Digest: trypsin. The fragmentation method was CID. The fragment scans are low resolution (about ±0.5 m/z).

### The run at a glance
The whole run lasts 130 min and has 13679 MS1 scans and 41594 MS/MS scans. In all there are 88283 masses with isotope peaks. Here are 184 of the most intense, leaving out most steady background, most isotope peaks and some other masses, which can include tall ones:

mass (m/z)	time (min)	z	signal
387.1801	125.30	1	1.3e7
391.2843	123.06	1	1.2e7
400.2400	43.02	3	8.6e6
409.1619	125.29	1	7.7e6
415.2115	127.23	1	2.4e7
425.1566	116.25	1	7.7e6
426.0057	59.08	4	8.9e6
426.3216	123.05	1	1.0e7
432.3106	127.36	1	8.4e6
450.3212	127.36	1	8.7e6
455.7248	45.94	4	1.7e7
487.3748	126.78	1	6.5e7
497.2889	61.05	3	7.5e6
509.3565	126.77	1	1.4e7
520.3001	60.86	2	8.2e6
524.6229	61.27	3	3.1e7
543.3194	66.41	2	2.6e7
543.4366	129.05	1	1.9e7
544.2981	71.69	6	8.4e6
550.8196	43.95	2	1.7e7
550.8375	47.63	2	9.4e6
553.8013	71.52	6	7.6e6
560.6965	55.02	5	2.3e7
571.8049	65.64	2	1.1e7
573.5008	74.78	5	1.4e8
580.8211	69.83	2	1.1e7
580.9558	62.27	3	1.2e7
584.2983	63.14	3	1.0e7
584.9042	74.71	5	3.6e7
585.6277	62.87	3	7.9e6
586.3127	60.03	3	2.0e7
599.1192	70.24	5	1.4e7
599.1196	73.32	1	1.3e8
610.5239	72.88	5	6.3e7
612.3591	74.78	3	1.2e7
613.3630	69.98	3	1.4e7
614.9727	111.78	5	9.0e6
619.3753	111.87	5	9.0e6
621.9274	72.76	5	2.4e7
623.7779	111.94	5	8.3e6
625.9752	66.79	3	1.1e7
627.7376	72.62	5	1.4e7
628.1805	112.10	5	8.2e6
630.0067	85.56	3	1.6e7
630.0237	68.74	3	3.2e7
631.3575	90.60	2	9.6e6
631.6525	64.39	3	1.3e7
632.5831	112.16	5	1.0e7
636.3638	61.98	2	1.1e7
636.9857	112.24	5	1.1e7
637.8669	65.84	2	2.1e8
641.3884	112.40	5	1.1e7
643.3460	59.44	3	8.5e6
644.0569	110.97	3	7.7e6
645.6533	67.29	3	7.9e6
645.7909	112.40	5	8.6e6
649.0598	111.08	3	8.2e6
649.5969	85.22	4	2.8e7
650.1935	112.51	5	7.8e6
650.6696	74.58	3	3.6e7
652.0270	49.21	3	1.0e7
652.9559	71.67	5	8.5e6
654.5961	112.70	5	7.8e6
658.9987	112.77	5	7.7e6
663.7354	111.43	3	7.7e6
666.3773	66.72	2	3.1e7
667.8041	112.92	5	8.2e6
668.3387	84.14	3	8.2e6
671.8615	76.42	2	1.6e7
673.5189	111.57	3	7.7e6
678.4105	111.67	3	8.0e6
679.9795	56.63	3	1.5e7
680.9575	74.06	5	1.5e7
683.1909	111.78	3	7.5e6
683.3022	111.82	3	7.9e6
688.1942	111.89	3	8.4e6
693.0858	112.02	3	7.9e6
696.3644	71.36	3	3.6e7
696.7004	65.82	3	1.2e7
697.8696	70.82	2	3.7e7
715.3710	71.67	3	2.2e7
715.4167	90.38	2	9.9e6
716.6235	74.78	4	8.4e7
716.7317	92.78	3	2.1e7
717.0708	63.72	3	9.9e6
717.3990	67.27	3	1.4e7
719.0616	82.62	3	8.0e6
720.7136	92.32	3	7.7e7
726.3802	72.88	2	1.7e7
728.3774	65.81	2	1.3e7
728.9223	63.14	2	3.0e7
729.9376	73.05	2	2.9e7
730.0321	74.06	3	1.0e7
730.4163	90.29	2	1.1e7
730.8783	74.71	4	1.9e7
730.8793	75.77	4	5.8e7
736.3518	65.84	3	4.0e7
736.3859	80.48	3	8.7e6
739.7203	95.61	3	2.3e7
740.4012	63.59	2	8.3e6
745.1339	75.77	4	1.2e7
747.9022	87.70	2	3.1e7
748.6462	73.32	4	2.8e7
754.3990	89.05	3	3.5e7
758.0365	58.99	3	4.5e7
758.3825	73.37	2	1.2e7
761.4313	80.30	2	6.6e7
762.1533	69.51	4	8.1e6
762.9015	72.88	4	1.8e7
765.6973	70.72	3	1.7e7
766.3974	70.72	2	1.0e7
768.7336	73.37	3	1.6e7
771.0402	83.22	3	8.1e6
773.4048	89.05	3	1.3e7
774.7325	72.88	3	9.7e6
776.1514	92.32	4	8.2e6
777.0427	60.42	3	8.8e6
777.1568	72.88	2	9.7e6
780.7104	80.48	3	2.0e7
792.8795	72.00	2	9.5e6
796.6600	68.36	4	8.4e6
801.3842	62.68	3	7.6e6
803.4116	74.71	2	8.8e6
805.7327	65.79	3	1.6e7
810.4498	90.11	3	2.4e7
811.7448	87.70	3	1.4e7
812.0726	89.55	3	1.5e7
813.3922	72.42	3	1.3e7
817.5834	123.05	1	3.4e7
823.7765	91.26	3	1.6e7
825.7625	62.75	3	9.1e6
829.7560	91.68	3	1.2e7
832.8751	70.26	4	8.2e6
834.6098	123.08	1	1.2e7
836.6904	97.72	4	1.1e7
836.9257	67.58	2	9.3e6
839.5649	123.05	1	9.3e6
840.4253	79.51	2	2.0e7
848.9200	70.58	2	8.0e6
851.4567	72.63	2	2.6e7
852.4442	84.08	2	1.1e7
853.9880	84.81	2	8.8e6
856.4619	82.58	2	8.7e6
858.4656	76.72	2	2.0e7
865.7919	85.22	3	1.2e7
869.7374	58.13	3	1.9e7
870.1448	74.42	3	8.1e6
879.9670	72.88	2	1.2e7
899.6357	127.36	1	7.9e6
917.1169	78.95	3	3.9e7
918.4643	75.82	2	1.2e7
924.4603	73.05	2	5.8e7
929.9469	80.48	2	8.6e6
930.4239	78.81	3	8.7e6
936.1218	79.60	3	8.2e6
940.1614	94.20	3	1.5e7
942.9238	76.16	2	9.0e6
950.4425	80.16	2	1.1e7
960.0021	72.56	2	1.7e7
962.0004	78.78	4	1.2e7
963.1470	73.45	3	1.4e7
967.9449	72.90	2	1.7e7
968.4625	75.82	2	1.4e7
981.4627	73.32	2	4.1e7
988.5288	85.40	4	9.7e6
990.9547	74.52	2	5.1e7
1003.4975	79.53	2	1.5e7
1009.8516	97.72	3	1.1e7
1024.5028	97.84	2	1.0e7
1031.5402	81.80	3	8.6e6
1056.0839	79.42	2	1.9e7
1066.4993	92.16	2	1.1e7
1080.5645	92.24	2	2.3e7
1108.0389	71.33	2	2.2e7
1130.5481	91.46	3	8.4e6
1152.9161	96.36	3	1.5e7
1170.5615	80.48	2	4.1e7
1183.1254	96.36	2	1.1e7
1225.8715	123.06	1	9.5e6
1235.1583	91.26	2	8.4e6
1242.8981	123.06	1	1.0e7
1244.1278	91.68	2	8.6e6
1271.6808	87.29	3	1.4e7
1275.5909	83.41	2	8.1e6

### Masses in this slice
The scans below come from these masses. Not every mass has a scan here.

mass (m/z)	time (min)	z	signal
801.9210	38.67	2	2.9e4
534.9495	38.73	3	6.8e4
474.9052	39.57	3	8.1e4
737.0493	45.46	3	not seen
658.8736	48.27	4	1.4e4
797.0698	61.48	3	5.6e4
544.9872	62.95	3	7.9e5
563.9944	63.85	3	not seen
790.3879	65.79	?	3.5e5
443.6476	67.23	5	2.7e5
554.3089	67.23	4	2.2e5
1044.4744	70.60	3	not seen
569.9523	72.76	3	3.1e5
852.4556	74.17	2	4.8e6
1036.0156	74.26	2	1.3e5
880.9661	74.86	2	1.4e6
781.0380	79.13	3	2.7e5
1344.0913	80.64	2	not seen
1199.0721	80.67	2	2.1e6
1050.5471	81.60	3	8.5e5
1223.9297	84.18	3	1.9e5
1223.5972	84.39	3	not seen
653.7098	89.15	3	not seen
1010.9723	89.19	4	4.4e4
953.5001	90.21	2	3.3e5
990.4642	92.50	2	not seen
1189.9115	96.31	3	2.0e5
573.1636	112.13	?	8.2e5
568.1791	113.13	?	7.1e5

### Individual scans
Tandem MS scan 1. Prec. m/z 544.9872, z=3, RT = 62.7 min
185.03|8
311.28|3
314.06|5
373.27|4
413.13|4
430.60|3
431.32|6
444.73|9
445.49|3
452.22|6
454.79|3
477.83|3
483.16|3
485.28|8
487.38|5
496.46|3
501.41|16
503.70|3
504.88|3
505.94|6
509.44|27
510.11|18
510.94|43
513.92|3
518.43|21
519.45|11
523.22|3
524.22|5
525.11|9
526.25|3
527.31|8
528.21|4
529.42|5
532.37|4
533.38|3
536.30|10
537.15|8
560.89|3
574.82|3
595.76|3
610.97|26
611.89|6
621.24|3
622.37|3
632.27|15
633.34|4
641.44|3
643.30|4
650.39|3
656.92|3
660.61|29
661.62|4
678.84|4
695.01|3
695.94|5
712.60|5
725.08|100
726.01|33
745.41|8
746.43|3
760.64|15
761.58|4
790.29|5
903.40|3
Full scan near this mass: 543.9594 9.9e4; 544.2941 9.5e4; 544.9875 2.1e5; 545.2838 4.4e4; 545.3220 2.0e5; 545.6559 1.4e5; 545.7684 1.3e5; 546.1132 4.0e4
Sequence: LAEVGRVYLFLQPK [99%]
Peak assignments:
b(2)+	185.03
b(3)+	314.06
b(4)+	413.13
b(8)++	444.73
b(5)-H2O+	452.22
y(7)++	454.79
y(4)+	485.28
b(9)++	501.41
b(10)++	574.82
y(10)++	610.97
y(5)+	632.27
y(5)+ isotope	633.34
y(11)++	660.61
y(12)++	725.08
y(6)+	745.41
y(6)+ isotope	746.43
y(13)++	760.64

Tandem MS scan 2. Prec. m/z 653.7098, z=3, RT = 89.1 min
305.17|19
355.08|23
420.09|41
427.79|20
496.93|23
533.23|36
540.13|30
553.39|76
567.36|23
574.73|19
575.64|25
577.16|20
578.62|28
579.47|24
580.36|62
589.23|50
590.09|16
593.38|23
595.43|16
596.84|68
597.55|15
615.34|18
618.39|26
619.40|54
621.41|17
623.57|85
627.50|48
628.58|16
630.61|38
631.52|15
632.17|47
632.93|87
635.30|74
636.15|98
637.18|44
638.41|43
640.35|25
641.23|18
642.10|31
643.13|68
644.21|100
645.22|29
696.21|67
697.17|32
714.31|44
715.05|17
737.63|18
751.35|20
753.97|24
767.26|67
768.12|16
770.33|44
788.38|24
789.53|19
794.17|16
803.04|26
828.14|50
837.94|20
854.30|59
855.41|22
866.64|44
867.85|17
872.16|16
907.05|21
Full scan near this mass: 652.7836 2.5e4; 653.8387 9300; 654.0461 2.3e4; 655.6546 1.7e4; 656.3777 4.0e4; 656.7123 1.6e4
Sequence: KLLPVLQEALSAYLDSAK [99%]
Peak assignments:
y(3)+	305.17
b(3)+	355.08
y(4)+	420.09
y(8)++	427.79
b(9)++	496.93
y(5)+	533.23
b(10)++	553.39
b(11)++	596.84
b(12)++	632.17
y(6)+	696.21
y(6)+ isotope	697.17
b(13)++	714.31
y(7)+	767.26
y(7)+ isotope	768.12
b(14)++	770.33
y(15)++	803.04
b(15)++	828.14
y(8)+	854.30
y(8)+ isotope	855.41
b(17)++ or y(17)-H2O++	907.05

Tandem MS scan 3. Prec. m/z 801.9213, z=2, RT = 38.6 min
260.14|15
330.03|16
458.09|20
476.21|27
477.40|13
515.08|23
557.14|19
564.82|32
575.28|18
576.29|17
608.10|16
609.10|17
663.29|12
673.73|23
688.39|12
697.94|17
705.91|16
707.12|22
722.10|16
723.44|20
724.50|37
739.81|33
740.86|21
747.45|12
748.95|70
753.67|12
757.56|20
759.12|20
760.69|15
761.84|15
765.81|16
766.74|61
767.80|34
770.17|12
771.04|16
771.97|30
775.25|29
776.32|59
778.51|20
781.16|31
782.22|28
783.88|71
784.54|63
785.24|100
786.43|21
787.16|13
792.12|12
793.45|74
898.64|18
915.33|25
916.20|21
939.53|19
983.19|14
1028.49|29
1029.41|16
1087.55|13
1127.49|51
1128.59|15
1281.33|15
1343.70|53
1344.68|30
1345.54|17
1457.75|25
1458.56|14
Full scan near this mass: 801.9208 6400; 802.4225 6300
Sequence: [+57.0215]-VTEENRELVSELK [85%]; or anything else [15%]
Peak assignments:
y(2)+	260.14
y(4)+	476.21
y(5)+	575.28
y(6)+	688.39
b(7)+	915.33
b(8)+	1028.49
b(8)+ isotope	1029.41
y(9)+	1087.55
b(9)+	1127.49
b(9)+ isotope	1128.59
b(11)+	1343.70
b(11)+ isotope	1344.68

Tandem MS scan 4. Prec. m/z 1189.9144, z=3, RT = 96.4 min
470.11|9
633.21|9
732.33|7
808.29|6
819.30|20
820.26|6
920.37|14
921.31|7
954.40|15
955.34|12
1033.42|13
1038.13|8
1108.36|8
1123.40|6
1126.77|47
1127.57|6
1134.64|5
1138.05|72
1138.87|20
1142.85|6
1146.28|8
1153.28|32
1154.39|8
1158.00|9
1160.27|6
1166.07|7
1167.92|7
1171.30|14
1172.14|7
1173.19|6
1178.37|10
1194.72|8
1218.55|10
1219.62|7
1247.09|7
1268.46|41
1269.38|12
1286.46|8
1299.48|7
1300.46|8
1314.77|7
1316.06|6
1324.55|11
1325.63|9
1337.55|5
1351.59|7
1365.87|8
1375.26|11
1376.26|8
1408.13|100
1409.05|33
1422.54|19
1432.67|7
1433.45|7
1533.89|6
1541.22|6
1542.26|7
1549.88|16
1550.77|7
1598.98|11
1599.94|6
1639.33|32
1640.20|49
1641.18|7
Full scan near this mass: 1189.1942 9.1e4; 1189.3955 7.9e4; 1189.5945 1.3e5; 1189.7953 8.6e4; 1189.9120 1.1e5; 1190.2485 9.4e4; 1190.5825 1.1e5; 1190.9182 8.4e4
Sequence: [+57.0215]-GLLEPQIDDPDSNLEEVIDEANALTSVDNLGSK [35%]; or anything else [65%]
Peak assignments:
b(4)+	470.11
y(6)+	633.21
y(7)+	732.33
b(7)+	808.29
y(8)+	819.30
y(8)+ isotope	820.26
y(9)+	920.37
y(9)+ isotope	921.31
y(10)+	1033.42
y(12)+	1218.55
y(12)+ isotope	1219.62
b(23)++	1268.46
b(24)++	1324.55
b(12)+	1337.55
b(25)++	1375.26
y(29)++	1549.88
b(30)++	1639.33

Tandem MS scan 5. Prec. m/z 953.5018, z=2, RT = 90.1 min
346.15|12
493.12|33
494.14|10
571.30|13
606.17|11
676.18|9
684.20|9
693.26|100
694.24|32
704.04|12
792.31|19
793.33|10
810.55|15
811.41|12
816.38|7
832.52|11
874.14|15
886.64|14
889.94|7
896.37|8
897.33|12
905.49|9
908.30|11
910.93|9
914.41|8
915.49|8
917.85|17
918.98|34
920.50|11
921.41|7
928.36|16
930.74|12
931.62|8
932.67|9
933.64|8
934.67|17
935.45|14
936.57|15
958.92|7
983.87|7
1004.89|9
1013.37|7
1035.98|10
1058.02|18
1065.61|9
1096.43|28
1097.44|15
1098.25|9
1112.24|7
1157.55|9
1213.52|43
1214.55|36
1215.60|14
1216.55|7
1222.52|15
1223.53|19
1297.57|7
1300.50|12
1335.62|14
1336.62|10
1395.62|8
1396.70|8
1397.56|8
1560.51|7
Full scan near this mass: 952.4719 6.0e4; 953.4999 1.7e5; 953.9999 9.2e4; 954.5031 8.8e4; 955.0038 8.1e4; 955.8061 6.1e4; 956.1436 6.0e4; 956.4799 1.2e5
Sequence: [+57.0215]-ATDLLLDDSLVSLFGNR [60%]; or ATD[+57.0215]LLLDDSLVSLFGNR [5%]; or anything else [35%]
Peak assignments (top candidate):
y(3)+	346.15
y(4)+	493.12
y(4)+ isotope	494.14
b(5)+	571.30
y(5)+	606.17
y(6)-NH3+	676.18
b(6)+	684.20
y(6)+	693.26
y(6)+ isotope	694.24
y(7)+	792.31
y(7)+ isotope	793.33
y(16)++	889.94
b(8)-H2O+	896.37
y(8)+	905.49
b(8)+	914.41
b(10)-H2O+	1096.43
b(10)-H2O+ isotope	1097.44
b(11)+	1213.52
b(11)+ isotope	1214.55
y(11)+	1222.52
b(12)+	1300.50
y(12)+	1335.62
y(12)+ isotope	1336.62
b(13)-H2O+	1395.62
b(13)-H2O+ isotope	1396.70

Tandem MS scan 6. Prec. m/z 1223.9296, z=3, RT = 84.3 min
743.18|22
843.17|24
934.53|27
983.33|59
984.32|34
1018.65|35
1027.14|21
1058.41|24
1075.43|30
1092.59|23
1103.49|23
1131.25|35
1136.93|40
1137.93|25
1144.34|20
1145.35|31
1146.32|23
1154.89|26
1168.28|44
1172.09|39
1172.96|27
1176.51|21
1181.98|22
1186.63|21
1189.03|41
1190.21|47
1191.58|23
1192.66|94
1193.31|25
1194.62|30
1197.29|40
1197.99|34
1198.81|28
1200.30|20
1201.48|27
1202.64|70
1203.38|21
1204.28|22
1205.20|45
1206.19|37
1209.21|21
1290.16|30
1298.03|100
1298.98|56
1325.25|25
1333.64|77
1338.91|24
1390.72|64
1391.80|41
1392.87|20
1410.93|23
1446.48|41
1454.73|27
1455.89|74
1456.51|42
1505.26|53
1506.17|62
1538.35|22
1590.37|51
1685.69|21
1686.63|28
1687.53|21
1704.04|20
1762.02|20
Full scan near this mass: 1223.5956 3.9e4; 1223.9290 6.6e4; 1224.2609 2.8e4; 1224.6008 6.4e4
Sequence: NFTQGLVEDAPDGSDASPLVHQAEVAQQ[+0.9840]EFLEVK [40%]; or NFTQGLVEDAPDGSDASPLVHQAEVAQ[+0.9840]QEFLEVK [40%]; or anything else [20%]
Peak assignments (top candidate):
y(17)++	983.33
y(18)++	1027.14
b(10)-NH3+	1058.41
b(10)+	1075.43
y(9)+	1092.59
y(31)+++	1103.49
y(32)+++	1136.93
y(10)+	1191.58
y(24)++	1298.03
y(25)++	1333.64
y(27)++	1455.89
y(28)++	1505.26
y(30)++	1590.37
b(17)-H2O+	1686.63
b(17)-H2O+ isotope	1687.53
b(32)-H2O++	1704.04

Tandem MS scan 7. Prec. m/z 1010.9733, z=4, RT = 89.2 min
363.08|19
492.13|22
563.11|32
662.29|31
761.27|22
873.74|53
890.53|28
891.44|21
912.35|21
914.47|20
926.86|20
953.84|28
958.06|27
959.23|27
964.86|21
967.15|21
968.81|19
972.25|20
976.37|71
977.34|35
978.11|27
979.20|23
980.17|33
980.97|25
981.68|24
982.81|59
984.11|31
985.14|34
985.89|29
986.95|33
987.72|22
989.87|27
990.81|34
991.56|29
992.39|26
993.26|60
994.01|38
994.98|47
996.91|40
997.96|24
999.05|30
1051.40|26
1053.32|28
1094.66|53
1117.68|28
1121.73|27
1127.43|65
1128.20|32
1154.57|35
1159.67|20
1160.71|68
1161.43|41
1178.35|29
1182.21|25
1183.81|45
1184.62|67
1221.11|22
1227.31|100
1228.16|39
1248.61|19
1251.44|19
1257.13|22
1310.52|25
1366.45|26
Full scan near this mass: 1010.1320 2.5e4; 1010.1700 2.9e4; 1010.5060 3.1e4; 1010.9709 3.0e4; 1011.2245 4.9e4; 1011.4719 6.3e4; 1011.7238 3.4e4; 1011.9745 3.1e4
Sequence: KQEEATALEEDSTDWEKELQQELQEYEVVAESEK [90%]
Peak assignments:
y(3)+	363.08
y(4)+	492.13
y(5)+	563.11
y(6)+	662.29
y(7)+	761.27
b(22)+++	873.74
y(8)+	890.53
b(25)+++	996.91
b(26)+++ or b(18)-H2O++	1051.40
y(9)+	1053.32
b(28)+++	1127.43
y(19)++	1154.57
y(11)+	1310.52
b(23)++	1366.45

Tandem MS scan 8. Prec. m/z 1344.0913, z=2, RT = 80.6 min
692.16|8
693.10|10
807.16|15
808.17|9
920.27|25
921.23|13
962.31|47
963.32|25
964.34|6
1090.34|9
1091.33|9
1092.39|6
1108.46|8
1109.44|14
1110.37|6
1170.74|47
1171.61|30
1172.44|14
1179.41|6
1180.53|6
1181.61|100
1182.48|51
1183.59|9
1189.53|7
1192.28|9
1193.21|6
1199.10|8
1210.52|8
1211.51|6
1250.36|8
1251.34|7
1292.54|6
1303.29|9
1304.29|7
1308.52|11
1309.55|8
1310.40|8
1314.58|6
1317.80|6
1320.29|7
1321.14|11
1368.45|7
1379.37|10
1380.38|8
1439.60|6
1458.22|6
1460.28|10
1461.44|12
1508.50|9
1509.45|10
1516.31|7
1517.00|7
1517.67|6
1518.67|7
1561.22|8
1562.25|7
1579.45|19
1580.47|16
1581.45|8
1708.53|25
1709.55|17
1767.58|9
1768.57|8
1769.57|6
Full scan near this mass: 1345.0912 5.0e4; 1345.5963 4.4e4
Sequence: FLNSFEELQAEEC[+57.0215]GILN[+0.9840]GC[+57.0215]ENGR [55%]; or FLNSFEELQAEEC[+57.0215]GILNGC[+57.0215]EN[+0.9840]GR [30%]; or anything else [15%]
Peak assignments (top candidate):
y(6)+	692.16
y(7)+	807.16
y(7)+ isotope	808.17
y(8)+	920.27
y(8)+ isotope	921.23
b(8)-H2O+	962.31
y(10)+	1090.34
b(9)-NH3+	1091.33
b(9)-NH3+ isotope	1092.39
b(9)+	1108.46
b(10)+	1179.41
b(10)+ isotope	1180.53
y(11)+	1250.36
y(11)+ isotope	1251.34
b(11)+	1308.52
b(11)+ isotope	1309.55
y(12)+	1379.37
y(12)+ isotope	1380.38
y(13)+	1508.50
y(13)+ isotope	1509.45
y(14)+	1579.45
y(14)+ isotope	1580.47
b(15)+	1767.58
b(15)+ isotope	1768.57

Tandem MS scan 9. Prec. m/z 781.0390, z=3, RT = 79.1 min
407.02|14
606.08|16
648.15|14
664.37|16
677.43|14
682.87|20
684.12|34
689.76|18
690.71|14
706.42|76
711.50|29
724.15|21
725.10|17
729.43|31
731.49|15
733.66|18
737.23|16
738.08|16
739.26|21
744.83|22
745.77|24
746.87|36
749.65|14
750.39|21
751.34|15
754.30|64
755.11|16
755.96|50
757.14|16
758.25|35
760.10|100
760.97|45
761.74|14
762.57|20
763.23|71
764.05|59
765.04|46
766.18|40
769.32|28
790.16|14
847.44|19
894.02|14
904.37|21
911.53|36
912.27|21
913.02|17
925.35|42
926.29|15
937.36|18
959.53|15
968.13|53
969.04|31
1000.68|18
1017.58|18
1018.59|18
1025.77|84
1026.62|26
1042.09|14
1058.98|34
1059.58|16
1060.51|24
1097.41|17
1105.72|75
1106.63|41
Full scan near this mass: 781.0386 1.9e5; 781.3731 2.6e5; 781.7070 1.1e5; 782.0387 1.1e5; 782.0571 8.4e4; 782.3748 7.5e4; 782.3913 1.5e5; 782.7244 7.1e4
Sequence: EENVGLHQTLDQTLNELN[+0.9840]C[+57.0215]I [40%]; or EEN[+0.9840]VGLHQTLDQTLNELNC[+57.0215]I [25%]; or EENVGLHQTLDQTLN[+0.9840]ELNC[+57.0215]I [15%]; or EENVGLHQ[+0.9840]TLDQTLNELNC[+57.0215]I [5%]; or anything else [15%]
Peak assignments (top candidate):
y(3)+	407.02
b(12)++	682.87
b(13)++	733.66
y(6)+	763.23
b(14)++	790.16
b(16)++	911.53
b(17)++	968.13
b(18)++	1025.77
y(18)++	1042.09
b(19)++ or y(9)+	1105.72

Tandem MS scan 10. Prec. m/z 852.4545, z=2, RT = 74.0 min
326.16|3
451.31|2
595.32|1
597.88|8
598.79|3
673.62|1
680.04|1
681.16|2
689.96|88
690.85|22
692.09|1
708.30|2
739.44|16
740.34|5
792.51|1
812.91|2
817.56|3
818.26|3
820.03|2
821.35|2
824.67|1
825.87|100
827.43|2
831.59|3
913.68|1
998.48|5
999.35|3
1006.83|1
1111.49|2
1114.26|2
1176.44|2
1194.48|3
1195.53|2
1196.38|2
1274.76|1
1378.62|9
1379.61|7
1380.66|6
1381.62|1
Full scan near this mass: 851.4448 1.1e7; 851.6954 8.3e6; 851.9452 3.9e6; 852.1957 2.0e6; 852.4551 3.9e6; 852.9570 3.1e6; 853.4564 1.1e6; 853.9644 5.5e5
Sequence: LLVPSPEGMSEIYLR [90%]
Peak assignments:
b(3)+	326.16
y(3)+	451.31
y(10)++	597.88
y(12)++	689.96
y(13)++	739.44
y(10)-H2O+	1176.44
y(10)+	1194.48
y(10)+ isotope	1195.53
y(12)+	1378.62
y(12)+ isotope	1379.61

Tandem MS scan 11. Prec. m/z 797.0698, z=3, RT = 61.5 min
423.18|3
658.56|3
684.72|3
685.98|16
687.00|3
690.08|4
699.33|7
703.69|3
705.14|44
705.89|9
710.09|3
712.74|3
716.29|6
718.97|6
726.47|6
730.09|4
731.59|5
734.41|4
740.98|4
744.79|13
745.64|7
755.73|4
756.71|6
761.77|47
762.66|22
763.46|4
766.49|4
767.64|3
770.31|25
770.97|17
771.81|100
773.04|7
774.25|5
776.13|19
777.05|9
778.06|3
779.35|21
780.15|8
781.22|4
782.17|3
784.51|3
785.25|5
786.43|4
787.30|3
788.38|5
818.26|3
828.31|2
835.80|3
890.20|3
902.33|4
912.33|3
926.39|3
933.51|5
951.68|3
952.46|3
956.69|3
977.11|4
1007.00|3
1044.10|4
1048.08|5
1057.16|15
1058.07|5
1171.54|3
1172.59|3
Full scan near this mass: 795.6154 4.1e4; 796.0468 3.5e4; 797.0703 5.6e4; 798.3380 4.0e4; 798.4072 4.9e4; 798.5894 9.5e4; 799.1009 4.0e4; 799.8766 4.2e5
Sequence: unknown

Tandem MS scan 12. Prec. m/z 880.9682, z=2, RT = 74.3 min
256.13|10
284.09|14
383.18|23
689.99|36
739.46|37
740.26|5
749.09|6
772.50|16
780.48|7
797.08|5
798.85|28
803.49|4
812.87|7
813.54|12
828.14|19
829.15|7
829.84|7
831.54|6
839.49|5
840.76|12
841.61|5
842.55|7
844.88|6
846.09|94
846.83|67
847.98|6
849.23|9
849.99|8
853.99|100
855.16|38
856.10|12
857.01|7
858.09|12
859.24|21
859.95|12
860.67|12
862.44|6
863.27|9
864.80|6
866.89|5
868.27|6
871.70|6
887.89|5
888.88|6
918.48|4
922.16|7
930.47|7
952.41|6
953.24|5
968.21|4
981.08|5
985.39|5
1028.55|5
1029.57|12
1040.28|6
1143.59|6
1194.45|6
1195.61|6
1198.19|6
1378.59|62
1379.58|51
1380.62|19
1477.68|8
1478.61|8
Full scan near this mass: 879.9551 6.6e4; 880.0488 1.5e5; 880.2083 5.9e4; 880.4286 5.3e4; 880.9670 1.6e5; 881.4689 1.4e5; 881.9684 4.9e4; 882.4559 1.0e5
Sequence: [+57.0215]-LLVPSPEGMSEIYLR [25%]; or anything else [75%]
Peak assignments:
a(2)+	256.13
b(2)+	284.09
b(3)+	383.18
y(12)++	689.99
y(13)++	739.46
y(6)+	780.48
y(10)+	1194.45
y(12)+	1378.59
y(12)+ isotope	1379.58
y(13)+	1477.68
y(13)+ isotope	1478.61

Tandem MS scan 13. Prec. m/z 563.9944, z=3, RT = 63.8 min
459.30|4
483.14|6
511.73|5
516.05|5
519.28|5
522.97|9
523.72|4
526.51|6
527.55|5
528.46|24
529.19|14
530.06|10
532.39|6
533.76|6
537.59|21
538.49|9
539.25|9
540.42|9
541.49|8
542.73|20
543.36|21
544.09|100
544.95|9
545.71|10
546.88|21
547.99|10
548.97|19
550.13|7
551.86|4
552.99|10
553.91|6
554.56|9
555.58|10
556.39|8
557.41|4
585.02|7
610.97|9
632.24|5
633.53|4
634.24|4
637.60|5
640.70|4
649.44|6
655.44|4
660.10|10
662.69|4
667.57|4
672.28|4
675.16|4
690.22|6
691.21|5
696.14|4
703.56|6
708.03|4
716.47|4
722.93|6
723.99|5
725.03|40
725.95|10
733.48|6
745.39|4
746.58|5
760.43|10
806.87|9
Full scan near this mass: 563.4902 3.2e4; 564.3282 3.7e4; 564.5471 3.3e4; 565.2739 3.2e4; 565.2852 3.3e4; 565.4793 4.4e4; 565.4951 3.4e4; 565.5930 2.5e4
Sequence: [+57.0215]-LAEVGRVYLFLQPK [40%]; or anything else [60%]
Peak assignments:
y(10)++	610.97
b(11)++	660.10
y(12)++	725.03
y(6)+	745.39
y(13)++	760.43

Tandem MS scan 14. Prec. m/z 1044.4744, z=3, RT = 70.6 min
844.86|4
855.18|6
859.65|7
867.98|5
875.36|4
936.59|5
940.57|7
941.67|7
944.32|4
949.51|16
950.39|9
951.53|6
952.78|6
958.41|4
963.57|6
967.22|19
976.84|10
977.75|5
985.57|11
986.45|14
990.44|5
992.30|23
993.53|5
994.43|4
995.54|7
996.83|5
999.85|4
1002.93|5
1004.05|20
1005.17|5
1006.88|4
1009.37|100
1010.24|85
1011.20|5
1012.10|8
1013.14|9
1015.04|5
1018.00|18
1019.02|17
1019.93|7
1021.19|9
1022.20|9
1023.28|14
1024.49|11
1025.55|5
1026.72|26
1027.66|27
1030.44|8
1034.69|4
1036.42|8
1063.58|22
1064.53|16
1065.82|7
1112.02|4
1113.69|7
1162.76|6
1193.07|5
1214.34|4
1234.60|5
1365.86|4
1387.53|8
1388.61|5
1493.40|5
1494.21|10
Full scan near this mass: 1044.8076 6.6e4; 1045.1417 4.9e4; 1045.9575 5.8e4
Sequence: IGLSNFDC[+57.0215]GTC[+57.0215]QAC[+57.0215]QGEAVNPYC[+57.0215]AVLVK [60%]; or anything else [40%]
Peak assignments:
y(8)+	949.51
y(8)+ isotope	950.39
b(18)++	985.57
y(9)+	1063.58
y(9)+ isotope	1064.53
y(10)+	1162.76
y(21)++	1193.07
b(25)++	1387.53

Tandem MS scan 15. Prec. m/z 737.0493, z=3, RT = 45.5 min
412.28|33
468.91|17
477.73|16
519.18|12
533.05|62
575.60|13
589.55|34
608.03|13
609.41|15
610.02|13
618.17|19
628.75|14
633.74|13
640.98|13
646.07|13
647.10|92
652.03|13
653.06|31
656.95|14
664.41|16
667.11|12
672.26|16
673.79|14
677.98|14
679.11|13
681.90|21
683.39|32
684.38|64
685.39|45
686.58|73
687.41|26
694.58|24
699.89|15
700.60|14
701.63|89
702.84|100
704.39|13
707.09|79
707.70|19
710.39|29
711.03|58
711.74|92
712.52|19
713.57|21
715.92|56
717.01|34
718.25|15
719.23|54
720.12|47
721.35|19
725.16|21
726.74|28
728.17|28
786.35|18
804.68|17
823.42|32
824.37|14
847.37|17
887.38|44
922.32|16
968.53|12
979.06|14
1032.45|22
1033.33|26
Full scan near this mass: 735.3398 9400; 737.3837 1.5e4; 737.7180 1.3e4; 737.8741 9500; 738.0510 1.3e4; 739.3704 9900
Sequence: [+57.0215]-MREIVHIQIGQC[+57.0215]GNQIGAK [25%]; or M[+57.0215]REIVHIQIGQC[+57.0215]GNQIGAK [10%]; or anything else [65%]
Peak assignments (top candidate):
b(6)++ or b(10)+++	412.28
b(7)++	468.91
b(8)++	533.05
b(9)++	589.55
b(10)++	618.17
b(11)++	681.90
b(5)+	686.58
b(6)+	823.42
b(6)+ isotope	824.37
y(8)+	847.37
y(10)+	1032.45

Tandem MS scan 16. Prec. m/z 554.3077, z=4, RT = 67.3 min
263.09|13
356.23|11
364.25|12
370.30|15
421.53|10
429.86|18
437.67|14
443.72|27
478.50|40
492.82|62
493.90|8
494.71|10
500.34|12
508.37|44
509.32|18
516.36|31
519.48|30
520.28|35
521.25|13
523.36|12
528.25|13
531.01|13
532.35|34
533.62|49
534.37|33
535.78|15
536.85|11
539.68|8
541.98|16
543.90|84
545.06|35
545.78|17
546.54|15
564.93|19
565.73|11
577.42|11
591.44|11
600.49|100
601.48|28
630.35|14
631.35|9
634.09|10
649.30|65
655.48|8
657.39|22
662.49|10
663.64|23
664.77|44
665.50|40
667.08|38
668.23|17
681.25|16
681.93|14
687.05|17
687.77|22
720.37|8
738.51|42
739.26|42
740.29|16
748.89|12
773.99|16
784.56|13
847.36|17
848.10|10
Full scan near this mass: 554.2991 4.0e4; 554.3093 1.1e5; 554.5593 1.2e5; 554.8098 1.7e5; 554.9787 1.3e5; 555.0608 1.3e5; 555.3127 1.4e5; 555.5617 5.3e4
Sequence: VHNVAFAFELMLDGGLKKPK [99%]
Peak assignments:
b(7)++	370.30
b(8)++ or y(12)+++	443.72
y(9)++	478.50
y(13)+++	492.82
y(4)+	500.34
b(9)++	508.37
y(14)+++	516.36
y(10)++	543.90
b(10)++	564.93
y(11)++	600.49
b(11)++	630.35
y(12)++	664.77
b(12)++	687.05
y(13)++	738.51
y(14)++	773.99

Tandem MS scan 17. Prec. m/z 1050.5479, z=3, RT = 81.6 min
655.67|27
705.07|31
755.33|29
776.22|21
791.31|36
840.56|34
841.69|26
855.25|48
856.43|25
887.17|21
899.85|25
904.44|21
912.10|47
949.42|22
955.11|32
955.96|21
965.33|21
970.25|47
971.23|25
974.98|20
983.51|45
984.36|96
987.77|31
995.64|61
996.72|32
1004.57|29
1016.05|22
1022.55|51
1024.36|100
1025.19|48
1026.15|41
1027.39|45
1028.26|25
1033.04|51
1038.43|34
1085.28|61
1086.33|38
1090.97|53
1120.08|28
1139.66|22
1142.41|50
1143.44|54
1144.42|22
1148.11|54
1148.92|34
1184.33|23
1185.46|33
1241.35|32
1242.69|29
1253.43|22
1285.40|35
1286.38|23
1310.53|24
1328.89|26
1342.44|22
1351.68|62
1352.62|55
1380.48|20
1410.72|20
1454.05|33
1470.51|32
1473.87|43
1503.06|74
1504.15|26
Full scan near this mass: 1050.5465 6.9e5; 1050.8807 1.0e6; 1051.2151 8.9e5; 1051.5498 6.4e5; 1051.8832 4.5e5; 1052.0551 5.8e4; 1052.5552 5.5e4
Sequence: NIILEEGKEILVGDVGQTVDD[+57.0215]PYTTFVK [15%]; or NIILEEGKEILVGDVGQTVD[+57.0215]DPYTTFVK [10%]; or NIILEEGKEILVGD[+57.0215]VGQTVDDPYTTFVK [10%]; or anything else [65%]
Peak assignments (top candidate):
b(13)++	705.07
b(16)++	840.56
y(7)+	855.25
y(7)+ isotope	856.43
y(16)++	899.85
b(17)++	904.44
y(17)++	949.42
b(18)++	955.11
y(26)+++	974.98
b(19)++	1004.57
y(8)+	1027.39
y(8)+ isotope	1028.26
b(10)+ or b(21)-NH3++	1139.66
y(9)+	1142.41
b(21)++	1148.11
b(24)++	1328.89
y(11)+	1342.44
b(12)+	1351.68
b(12)+ isotope	1352.62
y(12)+	1470.51

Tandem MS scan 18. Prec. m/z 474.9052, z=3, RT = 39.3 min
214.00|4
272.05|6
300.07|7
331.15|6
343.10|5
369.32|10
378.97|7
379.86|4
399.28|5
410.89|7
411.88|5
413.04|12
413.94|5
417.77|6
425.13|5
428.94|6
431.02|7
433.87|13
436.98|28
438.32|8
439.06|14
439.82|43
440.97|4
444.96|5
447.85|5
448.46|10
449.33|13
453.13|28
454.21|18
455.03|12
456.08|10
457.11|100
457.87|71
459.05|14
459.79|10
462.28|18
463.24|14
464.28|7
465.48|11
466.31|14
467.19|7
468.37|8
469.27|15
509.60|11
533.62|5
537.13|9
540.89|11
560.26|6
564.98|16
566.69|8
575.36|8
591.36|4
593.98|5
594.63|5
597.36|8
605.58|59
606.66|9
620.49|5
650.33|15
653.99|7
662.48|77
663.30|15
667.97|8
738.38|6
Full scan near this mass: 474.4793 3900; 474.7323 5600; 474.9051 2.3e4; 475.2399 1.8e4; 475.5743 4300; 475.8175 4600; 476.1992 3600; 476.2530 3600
Sequence: VNERGEYIWEK [99%]
Peak assignments:
b(2)+	214.00
y(3)+	462.28
precursor-H2O+++	469.27
y(8)++	540.89
y(4)+	575.36
y(9)++	605.58
y(10)++	662.48
y(5)+	738.38

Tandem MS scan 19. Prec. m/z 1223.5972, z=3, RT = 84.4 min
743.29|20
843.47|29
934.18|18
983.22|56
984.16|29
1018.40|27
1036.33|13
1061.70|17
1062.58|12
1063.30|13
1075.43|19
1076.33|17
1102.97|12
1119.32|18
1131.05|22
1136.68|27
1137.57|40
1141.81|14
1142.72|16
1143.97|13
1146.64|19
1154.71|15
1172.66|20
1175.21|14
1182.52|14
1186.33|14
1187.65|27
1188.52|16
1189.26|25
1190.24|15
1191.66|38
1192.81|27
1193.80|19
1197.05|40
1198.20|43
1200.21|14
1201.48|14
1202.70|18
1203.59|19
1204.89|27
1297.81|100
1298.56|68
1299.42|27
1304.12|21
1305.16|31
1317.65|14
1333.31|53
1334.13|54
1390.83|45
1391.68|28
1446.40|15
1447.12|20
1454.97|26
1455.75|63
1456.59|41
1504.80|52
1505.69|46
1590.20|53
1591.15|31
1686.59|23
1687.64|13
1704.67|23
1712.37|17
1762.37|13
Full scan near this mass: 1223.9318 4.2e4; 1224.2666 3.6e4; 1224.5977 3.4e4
Sequence: NFTQGLVEDAPDGSDASPLVHQAEVAQQEFLEVK [99%]
Peak assignments:
b(7)-NH3+	743.29
y(17)++	983.22
b(10)+	1075.43
y(32)+++	1136.68
b(11)+ or y(10)-H2O+	1172.66
y(22)++	1191.66
y(24)++	1297.81
y(25)++	1333.31
y(12)+ or y(26)++	1390.83
y(28)++	1504.80
y(30)++	1590.20
b(17)+ or y(32)++	1704.67
b(32)++	1712.37

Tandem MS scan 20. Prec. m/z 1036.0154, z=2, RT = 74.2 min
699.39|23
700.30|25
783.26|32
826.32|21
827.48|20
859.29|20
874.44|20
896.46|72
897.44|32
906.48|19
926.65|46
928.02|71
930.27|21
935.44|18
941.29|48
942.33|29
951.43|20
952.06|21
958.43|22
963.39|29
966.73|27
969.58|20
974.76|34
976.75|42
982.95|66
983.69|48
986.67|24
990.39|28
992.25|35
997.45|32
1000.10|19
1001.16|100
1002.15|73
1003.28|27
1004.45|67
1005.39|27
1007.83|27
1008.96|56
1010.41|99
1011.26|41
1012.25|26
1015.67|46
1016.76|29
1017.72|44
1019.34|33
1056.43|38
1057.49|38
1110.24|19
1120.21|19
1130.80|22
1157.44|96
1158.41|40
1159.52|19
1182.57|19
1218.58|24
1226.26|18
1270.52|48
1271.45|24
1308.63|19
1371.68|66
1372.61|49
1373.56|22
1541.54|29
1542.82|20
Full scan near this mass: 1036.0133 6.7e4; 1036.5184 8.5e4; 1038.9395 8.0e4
Sequence: SEEALGLTITDN[+0.9840]GAGYAFIK [50%]; or anything else [50%]
Peak assignments:
b(7)+	700.30
b(8)-H2O+	783.26
y(8)+	826.32
b(9)-H2O+	896.46
b(9)-H2O+ isotope	897.44
y(18)++	928.02
y(9)+	941.29
y(9)+ isotope	942.33
b(10)-H2O+	997.45
y(10)+	1056.43
y(11)+	1157.44
y(11)+ isotope	1158.41
y(12)+	1270.52
y(12)+ isotope	1271.45
y(13)+	1371.68
y(13)+ isotope	1372.61
y(15)+	1541.54

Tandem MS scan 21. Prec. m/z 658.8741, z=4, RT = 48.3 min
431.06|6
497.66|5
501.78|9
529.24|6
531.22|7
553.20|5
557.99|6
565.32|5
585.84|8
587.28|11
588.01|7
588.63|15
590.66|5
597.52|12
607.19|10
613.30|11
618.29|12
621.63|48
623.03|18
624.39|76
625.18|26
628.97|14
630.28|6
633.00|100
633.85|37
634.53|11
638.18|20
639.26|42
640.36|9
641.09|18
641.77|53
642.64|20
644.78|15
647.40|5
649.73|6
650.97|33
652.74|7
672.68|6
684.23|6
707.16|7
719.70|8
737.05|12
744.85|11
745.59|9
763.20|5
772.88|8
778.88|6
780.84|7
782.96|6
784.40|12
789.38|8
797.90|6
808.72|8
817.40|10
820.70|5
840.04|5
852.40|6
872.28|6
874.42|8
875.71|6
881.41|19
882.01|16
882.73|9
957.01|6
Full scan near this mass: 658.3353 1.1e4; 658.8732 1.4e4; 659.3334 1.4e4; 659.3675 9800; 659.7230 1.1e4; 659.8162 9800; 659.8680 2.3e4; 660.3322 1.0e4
Sequence: STSSLSAAPSLLLRC[+57.0215]ISSAPFLLLK [45%]; or anything else [55%]
Peak assignments:
y(5)+	633.00
y(5)+ isotope	633.85
b(15)++	772.88
b(9)-H2O+ or y(7)-NH3+	784.40

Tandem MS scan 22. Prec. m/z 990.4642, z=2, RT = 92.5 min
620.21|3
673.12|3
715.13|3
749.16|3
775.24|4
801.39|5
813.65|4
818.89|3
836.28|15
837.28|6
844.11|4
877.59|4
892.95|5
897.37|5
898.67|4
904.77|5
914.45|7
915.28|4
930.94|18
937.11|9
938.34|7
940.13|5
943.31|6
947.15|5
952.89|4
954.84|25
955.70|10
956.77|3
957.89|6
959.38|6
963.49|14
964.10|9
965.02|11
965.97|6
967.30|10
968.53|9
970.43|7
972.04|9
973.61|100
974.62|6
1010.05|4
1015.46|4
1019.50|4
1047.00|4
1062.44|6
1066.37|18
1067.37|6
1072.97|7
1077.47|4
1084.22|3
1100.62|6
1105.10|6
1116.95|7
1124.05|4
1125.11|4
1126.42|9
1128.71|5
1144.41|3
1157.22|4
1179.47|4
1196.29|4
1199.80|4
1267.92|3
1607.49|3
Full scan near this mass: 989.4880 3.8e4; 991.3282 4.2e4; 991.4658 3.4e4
Sequence: [+57.0215]-SSLLDDLLTESEDMAQR [35%]; or anything else [65%]
Peak assignments:
y(5)+	620.21
y(6)+	749.16
b(7)+	801.39
y(7)+	836.28
y(7)+ isotope	837.28
b(8)+	914.45
b(8)+ isotope	915.28
b(9)+	1015.46
y(9)+	1066.37
y(9)+ isotope	1067.37
b(10)-H2O+	1126.42
b(10)+	1144.41
y(10)+	1179.47

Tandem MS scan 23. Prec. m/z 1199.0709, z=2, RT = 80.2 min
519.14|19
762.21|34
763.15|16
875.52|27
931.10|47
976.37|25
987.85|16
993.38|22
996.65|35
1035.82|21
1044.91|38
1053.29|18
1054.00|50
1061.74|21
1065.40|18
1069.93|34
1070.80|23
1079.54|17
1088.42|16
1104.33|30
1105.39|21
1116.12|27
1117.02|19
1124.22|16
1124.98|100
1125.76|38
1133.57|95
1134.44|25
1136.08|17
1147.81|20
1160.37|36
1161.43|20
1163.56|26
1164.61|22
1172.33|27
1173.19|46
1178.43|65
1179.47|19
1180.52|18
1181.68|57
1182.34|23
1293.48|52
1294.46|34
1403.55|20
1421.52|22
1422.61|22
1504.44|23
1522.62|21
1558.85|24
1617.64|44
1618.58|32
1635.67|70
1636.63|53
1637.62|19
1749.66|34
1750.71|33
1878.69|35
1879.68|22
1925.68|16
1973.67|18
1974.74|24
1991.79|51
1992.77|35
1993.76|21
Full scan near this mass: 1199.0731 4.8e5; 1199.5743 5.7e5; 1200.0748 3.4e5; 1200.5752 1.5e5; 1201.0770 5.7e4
Sequence: [+57.0215]-EENVGLHQTLDQTLNELNC[+57.0215]I [35%]; or EENVGLH[+57.0215]QTLDQTLNELNC[+57.0215]I [35%]; or anything else [30%]
Peak assignments (top candidate):
y(4)+	519.14
y(6)+	762.21
y(6)+ isotope	763.15
y(8)+	976.37
b(9)+	1065.40
y(9)+	1104.33
y(9)+ isotope	1105.39
b(19)++	1133.57
b(10)+	1178.43
b(10)+ isotope	1179.47
b(11)+	1293.48
b(11)+ isotope	1294.46
b(12)-H2O+	1403.55
b(12)+	1421.52
b(12)+ isotope	1422.61
b(13)+	1522.62
b(14)-H2O+	1617.64
b(14)-H2O+ isotope	1618.58
b(14)+	1635.67
b(14)+ isotope	1636.63
b(15)+	1749.66
b(15)+ isotope	1750.71
b(16)+	1878.69
b(16)+ isotope	1879.68
b(17)-NH3+	1974.74
b(17)+	1991.79
b(17)+ isotope	1992.77

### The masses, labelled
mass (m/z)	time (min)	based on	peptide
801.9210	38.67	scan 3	[+57.0215]-VTEENRELVSELK
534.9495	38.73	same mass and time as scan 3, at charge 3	[+57.0215]-VTEENRELVSELK
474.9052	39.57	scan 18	VNERGEYIWEK
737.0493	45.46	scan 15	[+57.0215]-MREIVHIQIGQC[+57.0215]GNQIGAK (only a guess)
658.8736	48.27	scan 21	STSSLSAAPSLLLRC[+57.0215]ISSAPFLLLK (only a guess)
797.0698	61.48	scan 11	unassigned
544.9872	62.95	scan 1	LAEVGRVYLFLQPK
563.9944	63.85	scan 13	[+57.0215]-LAEVGRVYLFLQPK (only a guess)
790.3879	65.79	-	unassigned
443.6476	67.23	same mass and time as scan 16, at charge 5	VHNVAFAFELMLDGGLKKPK
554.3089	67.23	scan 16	VHNVAFAFELMLDGGLKKPK
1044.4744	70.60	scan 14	IGLSNFDC[+57.0215]GTC[+57.0215]QAC[+57.0215]QGEAVNPYC[+57.0215]AVLVK (uncertain)
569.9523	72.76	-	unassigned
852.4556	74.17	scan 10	LLVPSPEGMSEIYLR
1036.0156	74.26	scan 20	SEEALGLTITDN[+0.9840]GAGYAFIK (uncertain)
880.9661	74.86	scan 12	[+57.0215]-LLVPSPEGMSEIYLR (only a guess)
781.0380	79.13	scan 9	EENVGLHQTLDQTLNELN[+0.9840]C[+57.0215]I (site uncertain)
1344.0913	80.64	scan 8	FLNSFEELQAEEC[+57.0215]GILN[+0.9840]GC[+57.0215]ENGR (site uncertain)
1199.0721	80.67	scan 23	[+57.0215]-EENVGLHQTLDQTLNELNC[+57.0215]I (only a guess)
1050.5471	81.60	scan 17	NIILEEGKEILVGDVGQTVDD[+57.0215]PYTTFVK (only a guess)
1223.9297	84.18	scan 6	NFTQGLVEDAPDGSDASPLVHQAEVAQQ[+0.9840]EFLEVK (only a guess)
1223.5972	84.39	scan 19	NFTQGLVEDAPDGSDASPLVHQAEVAQQEFLEVK
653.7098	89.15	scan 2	KLLPVLQEALSAYLDSAK
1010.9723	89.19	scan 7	KQEEATALEEDSTDWEKELQQELQEYEVVAESEK
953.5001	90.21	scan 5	[+57.0215]-ATDLLLDDSLVSLFGNR (uncertain)
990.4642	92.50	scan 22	[+57.0215]-SSLLDDLLTESEDMAQR (only a guess)
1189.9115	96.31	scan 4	[+57.0215]-GLLEPQIDDPDSNLEEVIDEANALTSVDNLGSK (only a guess)
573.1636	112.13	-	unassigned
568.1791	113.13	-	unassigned